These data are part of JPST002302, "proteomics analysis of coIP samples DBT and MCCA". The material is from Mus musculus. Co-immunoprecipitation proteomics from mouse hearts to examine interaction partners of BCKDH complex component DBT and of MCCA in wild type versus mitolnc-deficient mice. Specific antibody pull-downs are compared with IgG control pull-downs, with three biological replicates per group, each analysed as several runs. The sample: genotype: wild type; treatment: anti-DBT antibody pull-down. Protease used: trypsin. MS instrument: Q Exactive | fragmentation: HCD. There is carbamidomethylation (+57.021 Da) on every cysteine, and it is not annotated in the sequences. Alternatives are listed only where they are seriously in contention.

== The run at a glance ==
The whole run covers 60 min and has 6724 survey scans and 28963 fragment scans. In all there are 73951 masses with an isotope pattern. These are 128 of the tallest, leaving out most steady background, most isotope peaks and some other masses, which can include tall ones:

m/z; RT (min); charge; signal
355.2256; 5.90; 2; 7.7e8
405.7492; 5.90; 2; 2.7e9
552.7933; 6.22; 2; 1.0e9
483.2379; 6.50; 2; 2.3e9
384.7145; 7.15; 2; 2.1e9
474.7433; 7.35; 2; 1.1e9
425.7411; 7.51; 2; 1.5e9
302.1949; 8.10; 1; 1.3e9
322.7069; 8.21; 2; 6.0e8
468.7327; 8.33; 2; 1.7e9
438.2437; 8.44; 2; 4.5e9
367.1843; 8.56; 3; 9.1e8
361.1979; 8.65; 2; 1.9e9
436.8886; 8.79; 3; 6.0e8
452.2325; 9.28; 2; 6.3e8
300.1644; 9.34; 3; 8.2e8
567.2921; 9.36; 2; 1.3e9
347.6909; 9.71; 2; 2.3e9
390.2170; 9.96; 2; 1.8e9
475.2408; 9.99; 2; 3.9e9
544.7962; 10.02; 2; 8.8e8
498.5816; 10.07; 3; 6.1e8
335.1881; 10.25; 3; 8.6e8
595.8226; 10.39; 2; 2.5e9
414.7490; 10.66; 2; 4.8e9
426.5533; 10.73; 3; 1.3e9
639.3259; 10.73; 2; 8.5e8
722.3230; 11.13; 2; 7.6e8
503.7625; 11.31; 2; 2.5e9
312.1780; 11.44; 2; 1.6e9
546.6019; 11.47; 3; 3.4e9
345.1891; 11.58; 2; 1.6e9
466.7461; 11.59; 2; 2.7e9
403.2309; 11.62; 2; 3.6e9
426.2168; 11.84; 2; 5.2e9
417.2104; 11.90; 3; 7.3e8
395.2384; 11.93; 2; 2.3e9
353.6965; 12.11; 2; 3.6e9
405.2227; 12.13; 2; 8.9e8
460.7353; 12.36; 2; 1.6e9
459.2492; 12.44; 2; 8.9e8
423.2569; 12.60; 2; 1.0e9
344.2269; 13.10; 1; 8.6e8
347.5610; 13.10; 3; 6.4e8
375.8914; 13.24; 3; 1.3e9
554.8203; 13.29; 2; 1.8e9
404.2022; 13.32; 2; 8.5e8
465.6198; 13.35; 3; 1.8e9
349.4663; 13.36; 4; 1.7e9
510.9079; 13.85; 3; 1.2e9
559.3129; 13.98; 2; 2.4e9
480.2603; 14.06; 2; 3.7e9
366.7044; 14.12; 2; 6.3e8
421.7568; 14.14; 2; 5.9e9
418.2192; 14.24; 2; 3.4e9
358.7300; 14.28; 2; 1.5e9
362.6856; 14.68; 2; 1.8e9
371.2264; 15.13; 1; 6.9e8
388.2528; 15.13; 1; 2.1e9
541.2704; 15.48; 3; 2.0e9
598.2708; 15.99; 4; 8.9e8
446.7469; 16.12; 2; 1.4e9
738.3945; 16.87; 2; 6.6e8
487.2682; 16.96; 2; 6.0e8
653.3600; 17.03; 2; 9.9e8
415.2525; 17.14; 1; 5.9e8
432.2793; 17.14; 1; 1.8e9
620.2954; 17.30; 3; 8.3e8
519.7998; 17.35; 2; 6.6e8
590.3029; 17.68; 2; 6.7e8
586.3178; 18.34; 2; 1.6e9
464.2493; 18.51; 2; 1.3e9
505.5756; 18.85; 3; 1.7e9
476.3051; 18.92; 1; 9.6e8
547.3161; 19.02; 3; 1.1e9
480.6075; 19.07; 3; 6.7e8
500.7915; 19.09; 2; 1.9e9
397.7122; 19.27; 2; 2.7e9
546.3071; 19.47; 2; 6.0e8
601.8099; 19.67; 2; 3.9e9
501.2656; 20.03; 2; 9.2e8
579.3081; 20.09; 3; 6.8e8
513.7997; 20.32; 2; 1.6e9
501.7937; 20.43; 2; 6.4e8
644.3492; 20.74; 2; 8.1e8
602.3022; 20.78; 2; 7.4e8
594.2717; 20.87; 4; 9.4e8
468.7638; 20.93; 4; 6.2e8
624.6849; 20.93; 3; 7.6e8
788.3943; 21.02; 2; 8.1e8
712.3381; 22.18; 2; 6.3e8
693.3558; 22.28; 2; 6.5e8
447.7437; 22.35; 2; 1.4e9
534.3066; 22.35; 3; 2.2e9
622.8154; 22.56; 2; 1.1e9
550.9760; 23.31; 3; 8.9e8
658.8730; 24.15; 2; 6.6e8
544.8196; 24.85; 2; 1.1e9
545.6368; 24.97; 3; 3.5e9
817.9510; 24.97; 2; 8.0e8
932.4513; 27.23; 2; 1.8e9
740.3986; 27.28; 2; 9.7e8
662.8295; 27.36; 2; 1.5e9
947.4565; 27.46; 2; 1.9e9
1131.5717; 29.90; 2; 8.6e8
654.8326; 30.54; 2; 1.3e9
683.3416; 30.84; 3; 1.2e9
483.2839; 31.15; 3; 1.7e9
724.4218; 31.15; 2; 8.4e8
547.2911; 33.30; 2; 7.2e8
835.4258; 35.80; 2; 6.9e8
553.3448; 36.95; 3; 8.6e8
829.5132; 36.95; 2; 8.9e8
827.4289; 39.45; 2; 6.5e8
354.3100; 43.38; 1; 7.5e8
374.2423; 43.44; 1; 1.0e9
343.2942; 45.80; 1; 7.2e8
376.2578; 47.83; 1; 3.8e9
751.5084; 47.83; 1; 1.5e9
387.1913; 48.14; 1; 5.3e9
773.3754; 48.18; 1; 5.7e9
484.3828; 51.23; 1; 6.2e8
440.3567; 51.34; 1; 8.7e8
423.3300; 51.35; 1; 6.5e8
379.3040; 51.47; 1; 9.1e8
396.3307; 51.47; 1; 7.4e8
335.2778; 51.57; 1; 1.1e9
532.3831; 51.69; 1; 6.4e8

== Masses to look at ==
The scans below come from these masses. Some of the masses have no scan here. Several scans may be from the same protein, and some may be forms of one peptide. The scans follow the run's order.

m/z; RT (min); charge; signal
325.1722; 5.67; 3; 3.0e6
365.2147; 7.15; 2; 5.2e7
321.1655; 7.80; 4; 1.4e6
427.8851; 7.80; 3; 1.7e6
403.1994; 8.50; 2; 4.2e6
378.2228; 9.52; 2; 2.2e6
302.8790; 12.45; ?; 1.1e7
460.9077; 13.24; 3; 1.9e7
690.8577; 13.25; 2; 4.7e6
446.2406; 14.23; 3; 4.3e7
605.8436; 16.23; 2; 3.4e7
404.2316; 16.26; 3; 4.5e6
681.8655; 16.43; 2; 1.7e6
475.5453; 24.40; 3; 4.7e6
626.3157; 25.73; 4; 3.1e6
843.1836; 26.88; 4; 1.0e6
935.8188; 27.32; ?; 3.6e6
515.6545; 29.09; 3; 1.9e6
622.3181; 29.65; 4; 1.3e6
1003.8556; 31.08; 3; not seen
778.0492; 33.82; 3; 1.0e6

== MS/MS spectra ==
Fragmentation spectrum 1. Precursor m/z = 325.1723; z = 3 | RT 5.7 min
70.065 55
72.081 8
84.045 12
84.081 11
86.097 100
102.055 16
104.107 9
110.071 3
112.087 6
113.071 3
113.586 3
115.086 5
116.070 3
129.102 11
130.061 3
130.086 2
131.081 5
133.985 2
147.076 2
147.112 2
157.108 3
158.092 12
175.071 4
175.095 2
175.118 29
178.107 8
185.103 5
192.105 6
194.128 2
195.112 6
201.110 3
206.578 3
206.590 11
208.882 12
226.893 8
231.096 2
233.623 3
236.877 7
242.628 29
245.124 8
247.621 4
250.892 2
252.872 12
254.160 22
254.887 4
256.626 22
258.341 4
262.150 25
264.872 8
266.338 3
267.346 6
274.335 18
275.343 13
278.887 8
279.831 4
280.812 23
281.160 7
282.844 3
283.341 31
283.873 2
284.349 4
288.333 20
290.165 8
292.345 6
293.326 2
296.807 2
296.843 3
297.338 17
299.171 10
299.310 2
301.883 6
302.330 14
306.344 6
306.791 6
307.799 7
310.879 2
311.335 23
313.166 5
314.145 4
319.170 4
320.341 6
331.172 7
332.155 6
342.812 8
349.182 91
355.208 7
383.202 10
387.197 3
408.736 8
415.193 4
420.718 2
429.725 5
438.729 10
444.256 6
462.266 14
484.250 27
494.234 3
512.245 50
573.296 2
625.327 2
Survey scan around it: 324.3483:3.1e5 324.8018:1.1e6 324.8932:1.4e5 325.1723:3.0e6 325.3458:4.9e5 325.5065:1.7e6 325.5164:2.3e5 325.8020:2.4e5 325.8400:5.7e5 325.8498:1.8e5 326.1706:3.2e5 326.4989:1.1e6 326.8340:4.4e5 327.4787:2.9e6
Proposed sequence: PREELSSR
Match confidence: almost certain, 99%
Not ruled out: none
Fragment ions:
70.07 → P immonium
84.05 → E-H2O immonium
86.10 → L/I immonium
102.06 → E immonium
112.09 → R-NH3 immonium
147.08 → int(SS-CO)
157.11 → y1-H2O
158.09 → y1-NH3
175.07 → int(SS)
175.10 → y3 2+
175.12 → y1
192.11 → b3 2+
245.12 → y2-NH3
247.62 → b4-H2O 2+
254.16 → b2
256.63 → b4 2+
262.15 → y2
313.17 → b5 2+
319.17 → precursor-H2O 3+
331.17 → y3-H2O
332.16 → y3-NH3
349.18 → y3
355.21 → a3
383.20 → b3
415.19 → int(REE)
429.73 → y7-H2O 2+
438.73 → y7 2+
444.26 → y4-H2O
462.27 → y4
484.25 → a4
494.23 → b4-H2O
512.25 → b4
573.30 → y5-H2O
625.33 → b5

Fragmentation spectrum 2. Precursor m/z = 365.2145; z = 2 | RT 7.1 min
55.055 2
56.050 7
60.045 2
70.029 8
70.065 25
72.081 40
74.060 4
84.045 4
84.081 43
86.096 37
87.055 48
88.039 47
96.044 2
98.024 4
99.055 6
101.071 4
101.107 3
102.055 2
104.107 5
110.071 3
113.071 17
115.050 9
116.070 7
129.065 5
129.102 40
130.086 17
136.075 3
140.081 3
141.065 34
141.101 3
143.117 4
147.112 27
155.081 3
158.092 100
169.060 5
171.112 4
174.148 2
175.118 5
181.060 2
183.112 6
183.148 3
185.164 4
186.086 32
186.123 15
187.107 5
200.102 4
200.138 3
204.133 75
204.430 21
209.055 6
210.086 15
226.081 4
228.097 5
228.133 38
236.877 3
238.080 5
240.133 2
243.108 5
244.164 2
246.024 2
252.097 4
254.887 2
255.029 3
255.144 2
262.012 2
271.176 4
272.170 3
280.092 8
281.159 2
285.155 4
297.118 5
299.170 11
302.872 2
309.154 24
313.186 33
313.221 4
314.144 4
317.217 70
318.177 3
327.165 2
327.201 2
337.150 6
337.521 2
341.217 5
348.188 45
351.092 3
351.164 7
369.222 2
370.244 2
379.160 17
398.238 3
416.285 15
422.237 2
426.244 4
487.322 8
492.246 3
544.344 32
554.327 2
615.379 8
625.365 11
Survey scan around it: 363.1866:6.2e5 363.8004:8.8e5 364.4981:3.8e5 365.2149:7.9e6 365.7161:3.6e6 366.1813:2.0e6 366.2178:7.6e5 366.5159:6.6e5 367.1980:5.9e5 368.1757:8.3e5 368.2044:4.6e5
Proposed sequence: NAGAVIGK
Match confidence: almost certain, 99%
Not ruled out: none
Fragment ions:
72.08 → V immonium
84.08 → K-NH3 immonium
86.10 → L/I immonium
87.06 → a1
101.07 → int(AG-CO)
101.11 → K immonium
129.07 → int(AG)
129.10 → y1-H2O
130.09 → y1-NH3
143.12 → int(AV-CO)
147.11 → y1
158.09 → a2
169.06 → b2-NH3
171.11 → int(AV)
186.09 → b2
186.12 → y2-H2O
187.11 → y2-NH3
200.10 → int(AGA)
204.13 → y2
226.08 → b3-NH3
228.13 → int(GAV)
243.11 → b3
244.16 → y5 2+
297.12 → b4-NH3
299.17 → int(AGAV)
314.14 → b4
317.22 → y3
341.22 → int(GAVI)
416.29 → y4
487.32 → y5
544.34 → y6
615.38 → y7

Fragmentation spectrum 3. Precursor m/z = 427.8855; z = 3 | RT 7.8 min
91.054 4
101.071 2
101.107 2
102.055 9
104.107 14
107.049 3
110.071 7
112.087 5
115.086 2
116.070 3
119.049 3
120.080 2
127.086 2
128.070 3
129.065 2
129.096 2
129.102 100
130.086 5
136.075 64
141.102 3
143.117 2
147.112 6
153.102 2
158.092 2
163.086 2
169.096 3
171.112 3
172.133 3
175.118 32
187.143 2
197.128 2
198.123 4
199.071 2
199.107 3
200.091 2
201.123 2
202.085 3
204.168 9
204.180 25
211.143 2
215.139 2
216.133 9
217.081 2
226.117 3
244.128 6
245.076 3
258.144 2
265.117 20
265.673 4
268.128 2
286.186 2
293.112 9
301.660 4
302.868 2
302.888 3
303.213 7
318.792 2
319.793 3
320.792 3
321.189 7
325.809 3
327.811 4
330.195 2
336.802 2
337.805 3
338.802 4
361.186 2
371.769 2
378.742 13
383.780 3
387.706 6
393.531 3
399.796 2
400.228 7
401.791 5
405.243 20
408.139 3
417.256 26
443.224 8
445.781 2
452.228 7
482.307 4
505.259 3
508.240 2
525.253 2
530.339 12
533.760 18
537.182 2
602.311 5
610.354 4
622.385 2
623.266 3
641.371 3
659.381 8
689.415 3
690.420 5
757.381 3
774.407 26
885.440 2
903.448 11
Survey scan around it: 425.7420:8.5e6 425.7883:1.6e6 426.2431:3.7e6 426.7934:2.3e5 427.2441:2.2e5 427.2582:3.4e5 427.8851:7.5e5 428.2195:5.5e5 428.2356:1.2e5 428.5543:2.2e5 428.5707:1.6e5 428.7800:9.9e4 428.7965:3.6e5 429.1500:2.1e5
Proposed sequence: SKYEDEINKR
Match confidence: almost certain, 99%
Not ruled out: none
Fragment ions:
101.11 → K immonium
102.06 → E immonium
112.09 → R-NH3 immonium
136.08 → Y immonium
158.09 → y1-NH3
175.12 → y1
198.12 → b2-H2O
199.11 → b2-NH3
216.13 → b2
217.08 → int(ED-CO)
245.08 → int(ED)
265.12 → int(YE-CO)
265.67 → y4 2+
286.19 → y2-NH3
293.11 → int(YE)
303.21 → y2
321.19 → y5-H2O 2+
330.20 → y5 2+
361.19 → b3-H2O
387.71 → y6 2+
400.23 → y3-NH3
408.14 → int(YED)
417.26 → y3
443.22 → y7-H2O 2+
452.23 → y7 2+
508.24 → b4
530.34 → y4
533.76 → y8 2+
537.18 → int(YEDE)
623.27 → b5
641.37 → y5-H2O
659.38 → y5
757.38 → y6-NH3
774.41 → y6
885.44 → y7-H2O
903.45 → y7

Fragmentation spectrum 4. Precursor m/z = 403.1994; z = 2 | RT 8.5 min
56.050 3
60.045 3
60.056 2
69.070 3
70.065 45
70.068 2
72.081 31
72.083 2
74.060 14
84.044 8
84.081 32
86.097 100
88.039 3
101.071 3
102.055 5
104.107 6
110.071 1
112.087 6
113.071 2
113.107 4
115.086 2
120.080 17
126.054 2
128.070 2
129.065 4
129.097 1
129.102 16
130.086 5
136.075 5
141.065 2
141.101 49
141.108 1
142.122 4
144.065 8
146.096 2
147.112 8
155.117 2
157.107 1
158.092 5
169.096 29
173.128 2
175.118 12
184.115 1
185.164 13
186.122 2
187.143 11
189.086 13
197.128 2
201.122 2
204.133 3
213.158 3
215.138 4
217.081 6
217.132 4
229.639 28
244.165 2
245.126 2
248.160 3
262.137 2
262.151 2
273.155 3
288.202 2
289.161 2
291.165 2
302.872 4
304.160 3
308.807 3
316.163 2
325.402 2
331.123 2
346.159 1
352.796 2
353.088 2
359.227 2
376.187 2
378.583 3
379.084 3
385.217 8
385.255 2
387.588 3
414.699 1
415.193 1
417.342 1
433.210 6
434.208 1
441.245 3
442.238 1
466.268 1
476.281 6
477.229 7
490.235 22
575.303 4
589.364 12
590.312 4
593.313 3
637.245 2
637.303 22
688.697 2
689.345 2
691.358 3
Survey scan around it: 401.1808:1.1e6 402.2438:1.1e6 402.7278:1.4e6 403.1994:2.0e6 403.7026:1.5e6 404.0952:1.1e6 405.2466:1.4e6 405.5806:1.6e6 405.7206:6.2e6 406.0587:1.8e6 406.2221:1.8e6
Proposed sequence: (+26)-AAFGGSGGR
Match confidence: more likely than not, 80%
Not ruled out: none
Fragment ions:
60.05 → S immonium
70.07 → a1
112.09 → R-NH3 immonium
120.08 → F immonium
141.10 → a2
157.11 → y1-H2O
158.09 → y1-NH3
169.10 → b2
175.12 → y1
289.16 → y3
316.16 → b3
346.16 → y8-NH3 2+
433.21 → y5
490.24 → y6
637.30 → y7

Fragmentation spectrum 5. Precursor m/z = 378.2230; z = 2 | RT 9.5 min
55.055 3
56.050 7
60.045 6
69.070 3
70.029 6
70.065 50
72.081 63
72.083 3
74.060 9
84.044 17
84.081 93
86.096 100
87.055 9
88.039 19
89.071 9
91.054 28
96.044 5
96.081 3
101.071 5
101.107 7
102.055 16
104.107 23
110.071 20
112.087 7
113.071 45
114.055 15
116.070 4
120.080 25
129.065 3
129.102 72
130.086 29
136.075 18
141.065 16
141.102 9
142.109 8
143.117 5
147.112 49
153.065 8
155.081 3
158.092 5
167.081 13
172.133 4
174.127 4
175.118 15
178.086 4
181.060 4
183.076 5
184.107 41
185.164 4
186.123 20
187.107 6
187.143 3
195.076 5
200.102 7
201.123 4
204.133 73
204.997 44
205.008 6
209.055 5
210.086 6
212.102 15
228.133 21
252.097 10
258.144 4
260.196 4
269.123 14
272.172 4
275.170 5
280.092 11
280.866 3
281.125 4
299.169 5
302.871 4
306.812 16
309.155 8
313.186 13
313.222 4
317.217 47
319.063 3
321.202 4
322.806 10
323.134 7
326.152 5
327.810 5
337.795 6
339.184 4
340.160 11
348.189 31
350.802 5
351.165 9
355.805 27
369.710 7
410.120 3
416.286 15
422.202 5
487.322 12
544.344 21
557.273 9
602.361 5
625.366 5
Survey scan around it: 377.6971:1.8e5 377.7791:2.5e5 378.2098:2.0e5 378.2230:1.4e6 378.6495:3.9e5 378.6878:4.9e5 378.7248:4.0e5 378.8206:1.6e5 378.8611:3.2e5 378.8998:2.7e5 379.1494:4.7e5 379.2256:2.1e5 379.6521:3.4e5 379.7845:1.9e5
Relative to scan 2, the neutral mass is about 26.02 Da heavier. Shared peaks include scan 2's y1, y2, y3, y4, y5 and y6. Moved by the same mass: that scan's b2 to 212.10, b3 to 269.12, b4 to 340.16.
Proposed sequence: (+26)-NAGAVIGK
Match confidence: about even, 60%
Not ruled out: none
Fragment ions:
72.08 → V immonium
84.08 → K-NH3 immonium
86.10 → L/I immonium
87.06 → N immonium
101.11 → K immonium
113.07 → a1
129.10 → y1-H2O
130.09 → y1-NH3
141.07 → b1
147.11 → y1
184.11 → a2
186.12 → y2-H2O
187.11 → y2-NH3
195.08 → b2-NH3
200.10 → int(AGA)
204.13 → y2
212.10 → b2
228.13 → int(GAV)
252.10 → b3-NH3
269.12 → b3
299.17 → int(AGAV)
317.22 → y3
323.13 → b4-NH3
340.16 → b4
369.71 → precursor-NH3 2+
416.29 → y4
422.20 → b5-NH3
487.32 → y5
544.34 → y6

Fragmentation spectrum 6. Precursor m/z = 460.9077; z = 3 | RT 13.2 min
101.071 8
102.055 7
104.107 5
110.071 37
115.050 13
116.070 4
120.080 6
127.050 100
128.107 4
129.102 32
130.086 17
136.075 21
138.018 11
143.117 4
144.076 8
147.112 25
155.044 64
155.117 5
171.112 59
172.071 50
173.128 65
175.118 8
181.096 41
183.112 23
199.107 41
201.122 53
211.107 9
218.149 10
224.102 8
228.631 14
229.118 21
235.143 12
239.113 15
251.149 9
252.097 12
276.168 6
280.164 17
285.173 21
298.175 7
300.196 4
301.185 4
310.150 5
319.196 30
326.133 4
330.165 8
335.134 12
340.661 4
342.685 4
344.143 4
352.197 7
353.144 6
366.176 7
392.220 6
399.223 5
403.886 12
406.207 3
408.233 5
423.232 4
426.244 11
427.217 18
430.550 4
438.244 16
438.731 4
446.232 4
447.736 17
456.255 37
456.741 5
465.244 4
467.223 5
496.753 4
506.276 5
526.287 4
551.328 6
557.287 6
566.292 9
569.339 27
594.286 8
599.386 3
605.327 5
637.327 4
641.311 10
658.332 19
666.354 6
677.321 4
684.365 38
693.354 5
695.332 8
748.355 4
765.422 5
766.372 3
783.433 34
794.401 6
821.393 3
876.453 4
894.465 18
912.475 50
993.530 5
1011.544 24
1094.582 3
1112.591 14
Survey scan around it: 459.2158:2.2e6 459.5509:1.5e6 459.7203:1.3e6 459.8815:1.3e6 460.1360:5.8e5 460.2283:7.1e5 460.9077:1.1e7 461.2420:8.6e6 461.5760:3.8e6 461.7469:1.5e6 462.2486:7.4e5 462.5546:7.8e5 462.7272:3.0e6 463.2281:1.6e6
Proposed sequence: GNPTVEVDLHTAK
Match confidence: almost certain, 99%
Not ruled out: none
Fragment ions:
102.06 → E immonium
110.07 → H immonium
129.10 → y1-H2O
130.09 → y1-NH3
144.08 → a2
147.11 → y1
155.04 → b2-NH3
171.11 → int(PT-CO)
172.07 → b2
181.10 → int(PT-H2O)
199.11 → int(PT)
201.12 → y2-NH3
211.11 → int(VE-H2O)
218.15 → y2
228.63 → y4 2+
229.12 → int(VE)
239.11 → int(HT)
251.15 → int(LH)
252.10 → b3-NH3
276.17 → y5-H2O 2+
280.16 → int(PTV-H2O)
285.17 → y5 2+
298.18 → int(PTV)
301.19 → y3-H2O
310.15 → int(HTA)
319.20 → y3
326.13 → int(EVD-H2O)
330.17 → int(TVE)
342.69 → y6 2+
344.14 → int(EVD)
352.20 → int(LHT)
353.14 → b4-NH3
366.18 → int(DLH)
392.22 → y7 2+
403.89 → y11 3+
423.23 → int(LHTA)
427.22 → int(PTVE)
438.24 → y4-H2O
447.74 → y8-H2O 2+
456.26 → y4
456.74 → y8 2+
465.24 → int(VDLH)
467.22 → int(DLHT)
506.28 → y9 2+
526.29 → int(PTVEV)
551.33 → y5-H2O
569.34 → y5
605.33 → y11 2+
641.31 → int(PTVEVD)
666.35 → y6-H2O
684.37 → y6
765.42 → y7-H2O
783.43 → y7
894.47 → y8-H2O
912.48 → y8
993.53 → y9-H2O
1011.54 → y9
1094.58 → y10-H2O
1112.59 → y10
Probable co-eluting peptide: VYTMGPPR, charge 2, m/z 460.74; its peaks: y1 175.12, y4 426.24, y5 557.29, y6 658.33, y7 821.39

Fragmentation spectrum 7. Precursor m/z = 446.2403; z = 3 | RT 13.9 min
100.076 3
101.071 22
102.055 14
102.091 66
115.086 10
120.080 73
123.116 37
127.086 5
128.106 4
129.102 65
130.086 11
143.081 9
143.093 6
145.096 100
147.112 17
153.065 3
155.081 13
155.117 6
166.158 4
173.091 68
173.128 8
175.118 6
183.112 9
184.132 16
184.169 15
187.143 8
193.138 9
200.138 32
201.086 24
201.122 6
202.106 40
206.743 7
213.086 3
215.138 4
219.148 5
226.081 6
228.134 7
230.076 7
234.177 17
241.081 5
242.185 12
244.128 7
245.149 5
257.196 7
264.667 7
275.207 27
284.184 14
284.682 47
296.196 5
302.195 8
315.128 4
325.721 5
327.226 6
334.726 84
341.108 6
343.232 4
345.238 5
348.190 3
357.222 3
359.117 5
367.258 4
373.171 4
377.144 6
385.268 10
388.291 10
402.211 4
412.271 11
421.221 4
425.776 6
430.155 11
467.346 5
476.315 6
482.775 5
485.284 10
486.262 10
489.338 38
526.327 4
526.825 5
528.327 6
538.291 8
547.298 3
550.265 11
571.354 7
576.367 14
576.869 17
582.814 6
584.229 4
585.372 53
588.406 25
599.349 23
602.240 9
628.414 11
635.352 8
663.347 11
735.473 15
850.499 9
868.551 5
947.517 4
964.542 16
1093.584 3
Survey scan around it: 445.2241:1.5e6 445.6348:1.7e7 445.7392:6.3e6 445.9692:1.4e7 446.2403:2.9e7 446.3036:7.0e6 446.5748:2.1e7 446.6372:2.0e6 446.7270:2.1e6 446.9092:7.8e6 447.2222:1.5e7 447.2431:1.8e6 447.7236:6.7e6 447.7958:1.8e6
Proposed sequence: TAAENDFVTLKK
Match confidence: almost certain, 99%
Not ruled out: none
Fragment ions:
102.06 → E immonium
120.08 → F immonium
129.10 → y1-H2O
130.09 → y1-NH3
145.10 → a2
147.11 → y1
155.08 → b2-H2O
173.09 → b2
244.13 → b3
257.20 → y2-H2O
275.21 → y2
315.13 → int(AEN)
341.11 → int(END-H2O)
343.23 → int(TLK)
348.19 → int(FVT)
359.12 → int(END)
373.17 → b4
377.14 → int(NDF)
388.29 → y3
430.16 → int(AEND)
482.78 → y8 2+
489.34 → y4
538.29 → y9-H2O 2+
547.30 → y9 2+
582.81 → y10 2+
584.23 → b6-H2O
588.41 → y5
602.24 → b6
735.47 → y6
850.50 → y7
947.52 → y8-NH3
964.54 → y8
1093.58 → y9

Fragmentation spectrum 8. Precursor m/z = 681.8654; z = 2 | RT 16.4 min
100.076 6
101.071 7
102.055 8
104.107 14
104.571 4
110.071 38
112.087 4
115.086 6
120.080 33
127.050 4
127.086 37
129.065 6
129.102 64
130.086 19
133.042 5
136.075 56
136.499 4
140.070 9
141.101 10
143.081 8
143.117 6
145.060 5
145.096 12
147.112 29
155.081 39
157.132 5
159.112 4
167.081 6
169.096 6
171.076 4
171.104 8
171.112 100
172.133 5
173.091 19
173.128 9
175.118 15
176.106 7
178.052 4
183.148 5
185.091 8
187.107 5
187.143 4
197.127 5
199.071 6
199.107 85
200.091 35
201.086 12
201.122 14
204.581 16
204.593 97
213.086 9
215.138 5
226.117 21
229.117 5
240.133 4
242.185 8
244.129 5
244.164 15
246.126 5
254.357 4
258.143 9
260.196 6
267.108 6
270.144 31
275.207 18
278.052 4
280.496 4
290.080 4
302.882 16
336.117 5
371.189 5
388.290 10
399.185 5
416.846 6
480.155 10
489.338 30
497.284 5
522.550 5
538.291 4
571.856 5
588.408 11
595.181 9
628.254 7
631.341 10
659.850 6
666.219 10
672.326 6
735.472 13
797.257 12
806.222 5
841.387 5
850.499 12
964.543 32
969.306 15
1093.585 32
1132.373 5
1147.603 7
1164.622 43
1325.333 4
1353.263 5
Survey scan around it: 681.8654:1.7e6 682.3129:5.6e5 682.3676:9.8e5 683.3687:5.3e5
Proposed sequence: (+26)-TAAENDFVTLKK
Match confidence: about even, 40%
Not ruled out: none
Fragment ions:
100.08 → a1
102.06 → E immonium
120.08 → F immonium
129.10 → y1-H2O
130.09 → y1-NH3
147.11 → y1
171.11 → a2
199.11 → b2
270.14 → b3
275.21 → y2
371.19 → a4
388.29 → y3
399.19 → b4
489.34 → y4
538.29 → y9-H2O 2+
588.41 → y5
628.25 → b6
735.47 → y6
850.50 → y7
964.54 → y8
1093.59 → y9
1147.60 → y10-NH3
1164.62 → y10

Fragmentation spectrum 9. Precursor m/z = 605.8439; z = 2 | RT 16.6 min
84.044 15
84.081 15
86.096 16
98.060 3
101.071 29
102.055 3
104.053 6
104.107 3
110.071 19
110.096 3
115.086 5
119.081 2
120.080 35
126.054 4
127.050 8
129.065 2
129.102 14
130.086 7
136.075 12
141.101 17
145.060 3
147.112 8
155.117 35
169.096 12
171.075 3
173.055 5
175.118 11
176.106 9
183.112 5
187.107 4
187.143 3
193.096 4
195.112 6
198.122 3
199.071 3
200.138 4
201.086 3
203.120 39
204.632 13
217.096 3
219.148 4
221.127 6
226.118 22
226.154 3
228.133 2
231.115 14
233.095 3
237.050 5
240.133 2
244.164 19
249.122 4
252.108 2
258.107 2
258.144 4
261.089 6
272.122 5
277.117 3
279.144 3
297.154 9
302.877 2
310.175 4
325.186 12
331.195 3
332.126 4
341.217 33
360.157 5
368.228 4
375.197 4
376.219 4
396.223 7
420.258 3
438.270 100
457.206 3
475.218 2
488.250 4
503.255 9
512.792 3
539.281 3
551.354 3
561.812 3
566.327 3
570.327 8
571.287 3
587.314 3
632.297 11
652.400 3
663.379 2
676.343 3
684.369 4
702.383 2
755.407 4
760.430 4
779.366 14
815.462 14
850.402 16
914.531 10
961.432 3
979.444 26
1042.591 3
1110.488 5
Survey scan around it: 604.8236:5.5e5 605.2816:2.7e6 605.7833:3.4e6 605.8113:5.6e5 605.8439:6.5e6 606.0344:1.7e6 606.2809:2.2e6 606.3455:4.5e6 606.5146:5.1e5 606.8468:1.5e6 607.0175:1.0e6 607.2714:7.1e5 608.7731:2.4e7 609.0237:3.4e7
Proposed sequence: APQVYTIPPPK
Match confidence: almost certain, 99%
Not ruled out: none
Fragment ions:
84.04 → Q-NH3 immonium
84.08 → K-NH3 immonium
86.10 → L/I immonium
101.07 → Q immonium
129.10 → y1-H2O
130.09 → y1-NH3
136.08 → Y immonium
141.10 → a2
147.11 → y1
169.10 → b2
226.15 → y2-H2O
244.16 → y2
279.14 → b3-H2O
297.15 → b3
325.19 → int(PQV)
341.22 → y3
368.23 → a4
396.22 → b4
420.26 → y4-H2O
438.27 → y4
488.25 → int(PQVY)
512.79 → y9-H2O 2+
551.35 → y5
561.81 → y10-NH3 2+
570.33 → y10 2+
652.40 → y6
702.38 → int(PQVYTI)
755.41 → b7-H2O
815.46 → y7
914.53 → y8
1042.59 → y9

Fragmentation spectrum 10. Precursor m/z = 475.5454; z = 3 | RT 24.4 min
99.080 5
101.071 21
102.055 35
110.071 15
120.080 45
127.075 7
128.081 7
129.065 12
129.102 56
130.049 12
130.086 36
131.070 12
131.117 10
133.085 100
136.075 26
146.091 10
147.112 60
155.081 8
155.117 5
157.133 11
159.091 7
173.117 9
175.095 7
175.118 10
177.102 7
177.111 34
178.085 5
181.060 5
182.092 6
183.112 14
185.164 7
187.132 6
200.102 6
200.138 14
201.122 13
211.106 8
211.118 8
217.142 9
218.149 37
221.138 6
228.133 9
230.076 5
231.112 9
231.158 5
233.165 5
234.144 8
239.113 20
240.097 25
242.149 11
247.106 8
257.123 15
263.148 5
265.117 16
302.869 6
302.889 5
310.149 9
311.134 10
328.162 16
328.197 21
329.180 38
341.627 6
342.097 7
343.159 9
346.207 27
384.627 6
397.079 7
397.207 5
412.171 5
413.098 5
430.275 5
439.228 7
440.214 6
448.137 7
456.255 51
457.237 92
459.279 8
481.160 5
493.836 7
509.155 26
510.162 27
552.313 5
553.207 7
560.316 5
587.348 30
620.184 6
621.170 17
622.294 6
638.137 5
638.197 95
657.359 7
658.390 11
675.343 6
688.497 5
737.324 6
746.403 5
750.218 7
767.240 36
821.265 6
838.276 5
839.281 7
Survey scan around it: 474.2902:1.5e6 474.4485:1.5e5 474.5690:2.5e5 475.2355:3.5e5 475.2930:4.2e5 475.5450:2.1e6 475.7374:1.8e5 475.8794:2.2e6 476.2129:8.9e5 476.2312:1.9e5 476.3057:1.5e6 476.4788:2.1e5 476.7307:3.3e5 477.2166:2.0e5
Proposed sequence: LNDLEEALQQAK, carrying an iron(III) ion in place of three protons (+52.911 Da) at an undetermined site
Match confidence: highly likely, 90%
Not ruled out: none
Fragment ions:
101.07 → Q immonium
102.06 → E immonium
129.10 → y1-H2O
130.09 → y1-NH3
147.11 → y1
200.14 → a2
201.12 → y2-NH3
211.11 → b2-NH3
218.15 → y2
228.13 → b2
328.16 → int(QQA)
328.20 → y3-H2O
329.18 → y3-NH3
343.16 → b3
346.21 → y3
456.26 → y4-H2O
457.24 → y4-NH3
587.35 → y5
620.18 → b5-H2O
621.17 → b5-NH3
638.20 → b5
658.39 → y6
750.22 → b6-NH3
767.24 → b6
838.28 → b7

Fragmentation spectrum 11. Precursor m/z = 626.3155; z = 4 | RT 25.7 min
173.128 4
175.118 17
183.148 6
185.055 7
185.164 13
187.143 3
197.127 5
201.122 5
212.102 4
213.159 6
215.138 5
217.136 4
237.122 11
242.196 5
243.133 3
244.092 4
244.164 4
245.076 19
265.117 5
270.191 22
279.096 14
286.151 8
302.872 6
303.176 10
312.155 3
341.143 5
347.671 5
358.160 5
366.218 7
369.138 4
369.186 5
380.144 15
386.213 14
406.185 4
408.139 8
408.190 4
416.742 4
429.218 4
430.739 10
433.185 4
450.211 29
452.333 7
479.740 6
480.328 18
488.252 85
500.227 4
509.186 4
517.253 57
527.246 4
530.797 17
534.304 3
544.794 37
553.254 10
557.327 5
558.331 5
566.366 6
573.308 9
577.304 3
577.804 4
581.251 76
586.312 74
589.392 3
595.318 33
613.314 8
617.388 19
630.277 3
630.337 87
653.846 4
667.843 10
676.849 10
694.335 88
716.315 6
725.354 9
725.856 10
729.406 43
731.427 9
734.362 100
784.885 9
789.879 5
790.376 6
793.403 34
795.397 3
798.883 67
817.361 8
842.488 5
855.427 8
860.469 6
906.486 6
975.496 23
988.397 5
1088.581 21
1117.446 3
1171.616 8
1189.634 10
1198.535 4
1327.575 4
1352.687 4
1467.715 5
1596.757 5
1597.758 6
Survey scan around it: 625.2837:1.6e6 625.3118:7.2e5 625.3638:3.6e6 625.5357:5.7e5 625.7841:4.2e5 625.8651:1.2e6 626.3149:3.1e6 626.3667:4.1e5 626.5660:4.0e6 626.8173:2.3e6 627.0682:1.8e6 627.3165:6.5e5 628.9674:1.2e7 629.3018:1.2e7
Proposed sequence: RIPIHNEDITYDELVLMM(ox)QR
Match confidence: almost certain, 99%
Not ruled out: none
Fragment ions:
175.12 → y1
185.16 → int(LV-CO)
187.14 → int(IT-CO)
197.13 → int(IT-H2O)
213.16 → int(LV)
215.14 → int(IT)
237.12 → int(TY-CO)
242.20 → a2
243.13 → int(EL)
244.09 → int(NE)
245.08 → int(ED)
265.12 → int(TY)
270.19 → b2
279.10 → int(YD)
286.15 → y2-NH3
303.18 → y2
347.67 → y5 2+
358.16 → int(EDI)
366.22 → b6 2+
380.14 → int(TYD)
386.21 → y3-CH4SO
408.14 → int(YDE)
430.74 → b7 2+
433.19 → y3-NH3
450.21 → y3
452.33 → a4
479.74 → b8-NH3 2+
480.33 → b4
488.25 → b8 2+
509.19 → int(TYDE)
517.25 → y4-CH4SO
544.79 → b9 2+
581.25 → y4
586.31 → b10-H2O 2+
589.39 → a5
595.32 → b10 2+
617.39 → b5
630.34 → y5-CH4SO
667.84 → b11-H2O 2+
676.85 → b11 2+
694.34 → y5
725.35 → b12-H2O 2+
725.86 → b12-NH3 2+
729.41 → y6-CH4SO
731.43 → b6
734.36 → b12 2+
789.88 → b13-H2O 2+
790.38 → b13-NH3 2+
793.40 → y6
798.88 → b13 2+
842.49 → y7-CH4SO
855.43 → b14 2+
860.47 → b7
906.49 → y7
975.50 → b8
1088.58 → b9
1171.62 → b10-H2O
1189.63 → b10
1352.69 → b11
1467.72 → b12
1596.76 → b13
1597.76 → b13 iso1

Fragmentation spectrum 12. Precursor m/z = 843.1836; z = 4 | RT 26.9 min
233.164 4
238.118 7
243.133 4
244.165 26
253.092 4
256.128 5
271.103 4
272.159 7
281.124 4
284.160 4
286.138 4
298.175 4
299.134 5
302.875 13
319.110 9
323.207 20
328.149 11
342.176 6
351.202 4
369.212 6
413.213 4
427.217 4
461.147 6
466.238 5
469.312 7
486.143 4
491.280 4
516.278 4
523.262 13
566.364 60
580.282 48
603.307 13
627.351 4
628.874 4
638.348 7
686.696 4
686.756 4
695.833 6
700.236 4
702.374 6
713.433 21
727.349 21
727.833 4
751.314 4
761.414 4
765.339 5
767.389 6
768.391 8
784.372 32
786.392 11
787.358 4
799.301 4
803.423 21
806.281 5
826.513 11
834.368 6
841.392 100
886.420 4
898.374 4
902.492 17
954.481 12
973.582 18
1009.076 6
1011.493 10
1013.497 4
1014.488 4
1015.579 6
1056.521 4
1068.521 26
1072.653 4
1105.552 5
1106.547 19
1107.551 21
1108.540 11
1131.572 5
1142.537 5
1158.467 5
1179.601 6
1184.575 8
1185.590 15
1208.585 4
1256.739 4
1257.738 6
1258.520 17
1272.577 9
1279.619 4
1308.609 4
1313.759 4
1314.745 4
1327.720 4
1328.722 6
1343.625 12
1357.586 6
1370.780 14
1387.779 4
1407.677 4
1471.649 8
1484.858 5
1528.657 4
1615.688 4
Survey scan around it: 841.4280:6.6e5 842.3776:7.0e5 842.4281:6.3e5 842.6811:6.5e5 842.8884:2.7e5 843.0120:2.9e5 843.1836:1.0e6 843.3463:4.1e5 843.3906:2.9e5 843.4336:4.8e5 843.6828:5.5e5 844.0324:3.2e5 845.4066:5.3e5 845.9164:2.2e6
Proposed sequence: not identified

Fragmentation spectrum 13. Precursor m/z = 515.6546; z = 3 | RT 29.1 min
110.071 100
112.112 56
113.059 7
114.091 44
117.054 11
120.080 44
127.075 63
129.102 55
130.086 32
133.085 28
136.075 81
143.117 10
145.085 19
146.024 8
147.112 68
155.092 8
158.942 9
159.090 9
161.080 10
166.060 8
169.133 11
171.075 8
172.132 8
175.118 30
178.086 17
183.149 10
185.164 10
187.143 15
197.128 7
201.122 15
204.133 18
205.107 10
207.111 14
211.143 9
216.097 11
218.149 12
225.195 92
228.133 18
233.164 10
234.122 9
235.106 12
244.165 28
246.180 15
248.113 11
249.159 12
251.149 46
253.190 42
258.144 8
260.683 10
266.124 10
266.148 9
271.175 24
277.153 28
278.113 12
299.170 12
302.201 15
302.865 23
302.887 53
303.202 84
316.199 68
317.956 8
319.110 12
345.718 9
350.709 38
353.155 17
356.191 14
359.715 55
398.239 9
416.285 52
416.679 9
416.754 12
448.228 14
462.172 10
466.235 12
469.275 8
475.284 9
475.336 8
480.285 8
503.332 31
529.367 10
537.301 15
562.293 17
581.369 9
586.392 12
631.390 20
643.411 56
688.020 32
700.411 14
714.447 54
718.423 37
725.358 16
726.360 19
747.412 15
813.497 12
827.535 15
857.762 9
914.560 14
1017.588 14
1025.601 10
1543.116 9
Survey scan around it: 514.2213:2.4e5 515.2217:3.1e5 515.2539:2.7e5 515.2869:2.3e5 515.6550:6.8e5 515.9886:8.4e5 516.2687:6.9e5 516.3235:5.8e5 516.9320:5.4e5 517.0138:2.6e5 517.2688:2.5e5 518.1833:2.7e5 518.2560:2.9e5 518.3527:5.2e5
Proposed sequence: (+26)-LLIHQSLAGGIIGVK
Match confidence: highly likely, 85%
Not ruled out: none
Fragment ions:
110.07 → H immonium
112.11 → a1
129.10 → y1-H2O
130.09 → y1-NH3
147.11 → y1
201.12 → int(SL)
216.10 → int(QS)
225.20 → a2
228.13 → int(GGI)
246.18 → y2
251.15 → int(IH)
253.19 → b2
266.12 → int(HQ)
299.17 → int(LAGG)
303.20 → y3
316.20 → b5 2+
350.71 → b6-H2O 2+
353.16 → int(HQS)
359.72 → b6 2+
416.29 → y4
475.34 → a4
480.29 → b9 2+
503.33 → b4
529.37 → y5
586.39 → y6
631.39 → b5
643.41 → y7
700.41 → b6-H2O
714.45 → y8
718.42 → b6
813.50 → b7-H2O
827.54 → y9
914.56 → y10
1025.60 → y11-NH3

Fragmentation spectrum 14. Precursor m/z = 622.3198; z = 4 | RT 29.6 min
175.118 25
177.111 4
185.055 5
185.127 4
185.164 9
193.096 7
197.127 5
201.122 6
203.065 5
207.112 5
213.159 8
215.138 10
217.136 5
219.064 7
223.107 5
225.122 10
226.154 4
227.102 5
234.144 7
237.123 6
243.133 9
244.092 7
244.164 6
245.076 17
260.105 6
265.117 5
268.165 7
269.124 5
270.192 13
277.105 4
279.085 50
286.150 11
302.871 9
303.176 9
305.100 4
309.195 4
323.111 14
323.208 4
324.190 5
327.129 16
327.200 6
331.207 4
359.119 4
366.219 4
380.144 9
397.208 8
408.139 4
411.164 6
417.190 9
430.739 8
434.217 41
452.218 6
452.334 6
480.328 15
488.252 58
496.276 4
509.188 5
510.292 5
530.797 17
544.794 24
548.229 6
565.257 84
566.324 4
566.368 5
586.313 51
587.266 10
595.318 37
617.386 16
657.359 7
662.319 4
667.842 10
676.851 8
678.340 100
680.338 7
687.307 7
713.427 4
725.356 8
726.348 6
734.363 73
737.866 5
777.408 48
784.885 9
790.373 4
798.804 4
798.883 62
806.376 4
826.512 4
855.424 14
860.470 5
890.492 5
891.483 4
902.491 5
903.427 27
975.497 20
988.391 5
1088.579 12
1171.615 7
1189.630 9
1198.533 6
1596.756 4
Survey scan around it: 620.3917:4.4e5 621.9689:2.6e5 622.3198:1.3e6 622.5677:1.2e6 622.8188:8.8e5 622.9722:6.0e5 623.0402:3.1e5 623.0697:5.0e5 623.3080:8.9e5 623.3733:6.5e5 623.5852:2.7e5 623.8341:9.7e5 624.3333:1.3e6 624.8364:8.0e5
Relative to scan 11, the neutral mass is about 15.98 Da lighter. The peaks in common include scan 11's b10 2+, b11 2+, b12 2+, b13, b13 2+, b14 2+, y1 and y2. Moved by the same mass: that scan's y4 to 565.26, y5 to 678.34, y6 to 777.41, y7 to 890.49.
Proposed sequence: RIPIHNEDITYDELVLMMQR
Match confidence: almost certain, 99%
Not ruled out: none
Fragment ions:
175.12 → y1
185.16 → int(LV-CO)
197.13 → int(IT-H2O)
213.16 → int(LV)
215.14 → int(IT)
225.12 → int(EL-H2O)
237.12 → int(TY-CO)
243.13 → int(EL)
244.09 → int(NE)
245.08 → int(ED)
260.11 → int(MQ)
265.12 → int(TY)
270.19 → b2
286.15 → y2-NH3
303.18 → y2
309.20 → b5 2+
359.12 → int(NED)
366.22 → b6 2+
380.14 → int(TYD)
408.14 → int(YDE)
417.19 → y3-NH3
430.74 → b7 2+
434.22 → y3
452.33 → a4
480.33 → b4
488.25 → b8 2+
509.19 → int(TYDE)
544.79 → b9 2+
548.23 → y4-NH3
565.26 → y4
586.31 → b10-H2O 2+
595.32 → b10 2+
617.39 → b5
667.84 → b11-H2O 2+
676.85 → b11 2+
678.34 → y5
725.36 → b12-H2O 2+
734.36 → b12 2+
777.41 → y6
790.37 → b13-NH3 2+
798.88 → b13 2+
855.42 → b14 2+
860.47 → b7
890.49 → y7
975.50 → b8
1088.58 → b9
1171.62 → b10-H2O
1189.63 → b10
1596.76 → b13

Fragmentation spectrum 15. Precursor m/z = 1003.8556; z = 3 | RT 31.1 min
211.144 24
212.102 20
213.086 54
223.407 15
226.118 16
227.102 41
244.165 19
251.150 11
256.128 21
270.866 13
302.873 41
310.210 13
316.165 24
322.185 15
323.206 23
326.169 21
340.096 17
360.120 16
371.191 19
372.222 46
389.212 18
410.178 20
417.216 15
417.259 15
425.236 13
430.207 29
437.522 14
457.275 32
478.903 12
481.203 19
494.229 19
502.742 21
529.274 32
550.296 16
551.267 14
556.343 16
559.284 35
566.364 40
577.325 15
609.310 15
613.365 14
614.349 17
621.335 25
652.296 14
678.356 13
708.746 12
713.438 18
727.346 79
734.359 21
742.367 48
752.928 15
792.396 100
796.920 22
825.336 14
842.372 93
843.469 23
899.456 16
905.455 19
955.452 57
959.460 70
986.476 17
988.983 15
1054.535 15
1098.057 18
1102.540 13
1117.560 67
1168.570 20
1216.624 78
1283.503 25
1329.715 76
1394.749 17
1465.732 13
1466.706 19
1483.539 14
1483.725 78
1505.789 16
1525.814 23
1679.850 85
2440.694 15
Proposed sequence: HIADLAGNPDLVLPVPAFNVIN(deam)GGSHAGNK selected as M+1
Match confidence: highly likely, 90%
Not ruled out: none
Fragment ions:
211.14 → int(LP)
212.10 → int(NP)
213.09 → int(PD)
251.15 → b2
310.21 → int(VLP)
316.17 → int(PAF)
322.19 → b3
326.17 → int(PDL)
371.19 → int(ADLA)
389.21 → y4
425.24 → int(PDLV)
430.21 → int(PAFN)
494.23 → b10-NH3 2+
502.74 → b10 2+
529.27 → int(PAFNV)
550.30 → b5
559.28 → b11 2+
621.34 → b6
678.36 → b7
727.35 → y8
742.37 → y15 2+
792.40 → b8
825.34 → y9-NH3
842.37 → y9
955.45 → y10
986.48 → b10-H2O
1054.54 → y11
1117.56 → b11
1168.57 → y12
1216.62 → b12
1329.72 → b13
1465.73 → y15-H2O
1466.71 → y15-NH3
1483.73 → y15
1525.81 → b15
1679.85 → y17

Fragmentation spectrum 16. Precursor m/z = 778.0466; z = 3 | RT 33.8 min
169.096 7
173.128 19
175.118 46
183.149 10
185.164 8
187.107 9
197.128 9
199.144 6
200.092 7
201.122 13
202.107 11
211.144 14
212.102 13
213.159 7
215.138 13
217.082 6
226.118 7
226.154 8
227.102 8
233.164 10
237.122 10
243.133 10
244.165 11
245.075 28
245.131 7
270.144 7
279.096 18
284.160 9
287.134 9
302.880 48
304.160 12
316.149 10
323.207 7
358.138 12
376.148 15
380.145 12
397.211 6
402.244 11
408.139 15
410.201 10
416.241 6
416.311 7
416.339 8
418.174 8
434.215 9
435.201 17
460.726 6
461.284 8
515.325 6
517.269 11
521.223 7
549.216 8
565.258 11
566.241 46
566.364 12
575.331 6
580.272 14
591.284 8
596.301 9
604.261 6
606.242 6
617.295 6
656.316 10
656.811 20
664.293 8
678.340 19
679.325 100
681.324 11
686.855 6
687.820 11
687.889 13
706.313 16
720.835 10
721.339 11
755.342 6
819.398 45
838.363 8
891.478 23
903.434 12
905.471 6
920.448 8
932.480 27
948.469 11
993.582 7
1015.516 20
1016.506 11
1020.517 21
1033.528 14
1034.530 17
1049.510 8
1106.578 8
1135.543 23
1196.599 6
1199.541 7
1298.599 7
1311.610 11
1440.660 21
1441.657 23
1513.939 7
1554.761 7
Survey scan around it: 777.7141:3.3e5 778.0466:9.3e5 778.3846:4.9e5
Proposed sequence: IPIHNEDITYDELVLMMQ(deam)R selected as M+1
Match confidence: highly likely, 90%
Not ruled out: none
Fragment ions:
175.12 → y1
183.15 → a2
185.16 → int(LV-CO)
197.13 → int(IT-H2O)
211.14 → b2
213.16 → int(LV)
215.14 → int(IT)
217.08 → int(ED-CO)
243.13 → int(EL)
245.08 → int(ED)
245.13 → int(LM)
279.10 → int(YD)
287.13 → y2-NH3
304.16 → y2
380.15 → int(TYD)
408.14 → int(YDE)
410.20 → b7 2+
418.17 → y3-NH3
435.20 → y3
461.28 → b4
517.27 → b9 2+
521.22 → int(YDEL)
549.22 → y4-NH3
566.24 → y4
575.33 → b5
591.28 → int(PIHNE)
656.32 → b11 2+
679.33 → y5
706.31 → int(PIHNED)
720.84 → b12 2+
721.34 → b12 2+ iso1
819.40 → b7
891.48 → y7
932.48 → b8
1015.52 → b9-H2O
1016.51 → b9-NH3
1020.52 → y8
1033.53 → b9
1034.53 → b9 iso1
1135.54 → y9
1196.60 → b10
1298.60 → y10
1311.61 → b11
1440.66 → b12
1441.66 → b12 iso1

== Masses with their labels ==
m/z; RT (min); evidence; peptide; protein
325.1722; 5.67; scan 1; PREELSSR; -
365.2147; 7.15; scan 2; NAGAVIGK; Hnrnpk
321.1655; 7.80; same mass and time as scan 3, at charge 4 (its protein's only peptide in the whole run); SKYEDEINKR; Krt6a (or a close relative), a contaminant (rests on one peptide)
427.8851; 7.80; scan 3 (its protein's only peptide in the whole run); SKYEDEINKR; Krt6a (or a close relative), a contaminant (rests on one peptide)
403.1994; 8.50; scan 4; (+26)-AAFGGSGGR (uncertain); KRT2 of Homo sapiens (or a close relative), a contaminant, if the peptide is right
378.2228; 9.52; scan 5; (+26)-NAGAVIGK (uncertain); Hnrnpk, if the peptide is right
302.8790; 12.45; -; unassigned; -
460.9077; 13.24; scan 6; GNPTVEVDLHTAK; Eno3
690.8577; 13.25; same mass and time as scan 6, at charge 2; GNPTVEVDLHTAK; Eno3
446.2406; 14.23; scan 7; TAAENDFVTLKK; KRT2 of Homo sapiens (or a close relative), a contaminant
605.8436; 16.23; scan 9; APQVYTIPPPK; MAb 31C6 heavy chain (A0A0B6VMB2)
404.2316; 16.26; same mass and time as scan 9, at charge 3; APQVYTIPPPK; MAb 31C6 heavy chain (A0A0B6VMB2)
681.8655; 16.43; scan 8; (+26)-TAAENDFVTLKK (only a guess); KRT2 of Homo sapiens (or a close relative), a contaminant, if the peptide is right
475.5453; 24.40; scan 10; LNDLEEALQQAK, carrying an iron(III) ion in place of three protons (+52.911 Da) at an undetermined site; KRT2 of Homo sapiens (or a close relative), a contaminant
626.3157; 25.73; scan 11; RIPIHNEDITYDELVLMM(ox)QR; Tfg
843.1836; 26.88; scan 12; unassigned; -
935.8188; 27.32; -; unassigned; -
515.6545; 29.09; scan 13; (+26)-LLIHQSLAGGIIGVK; Hnrnpk
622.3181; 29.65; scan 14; RIPIHNEDITYDELVLMMQR; Tfg
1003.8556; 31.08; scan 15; HIADLAGNPDLVLPVPAFNVIN(deam)GGSHAGNK selected as M+1; Eno3
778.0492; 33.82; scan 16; IPIHNEDITYDELVLMMQ(deam)R selected as M+1; Tfg

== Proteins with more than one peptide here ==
- Scans 2 and 13: 2 peptides of Heterogeneous nuclear ribonucleoprotein K (Hnrnpk, P61979). These scans cover residues 53-60 and 149-163 of its 463 residues. Scan 5 may belong here too.
- Scans 6 and 15: 2 peptides of Beta-enolase (Eno3, P21550). These scans cover residues 16-28 and 133-162 of its 434 residues.
- Scans 7 and 10: 2 peptides of Keratin, type II cytoskeletal 2 epidermal (KRT2, P35908, Homo sapiens), a common contaminant. These scans cover residues 276-287 and 442-453 of its 639 residues. Scans 4 and 8 may belong here too.
- Scans 11, 14 and 16: 2 peptides of TFG protein (Tfg, Q9Z1A1). These scans cover residues 23-42 of its 397 residues.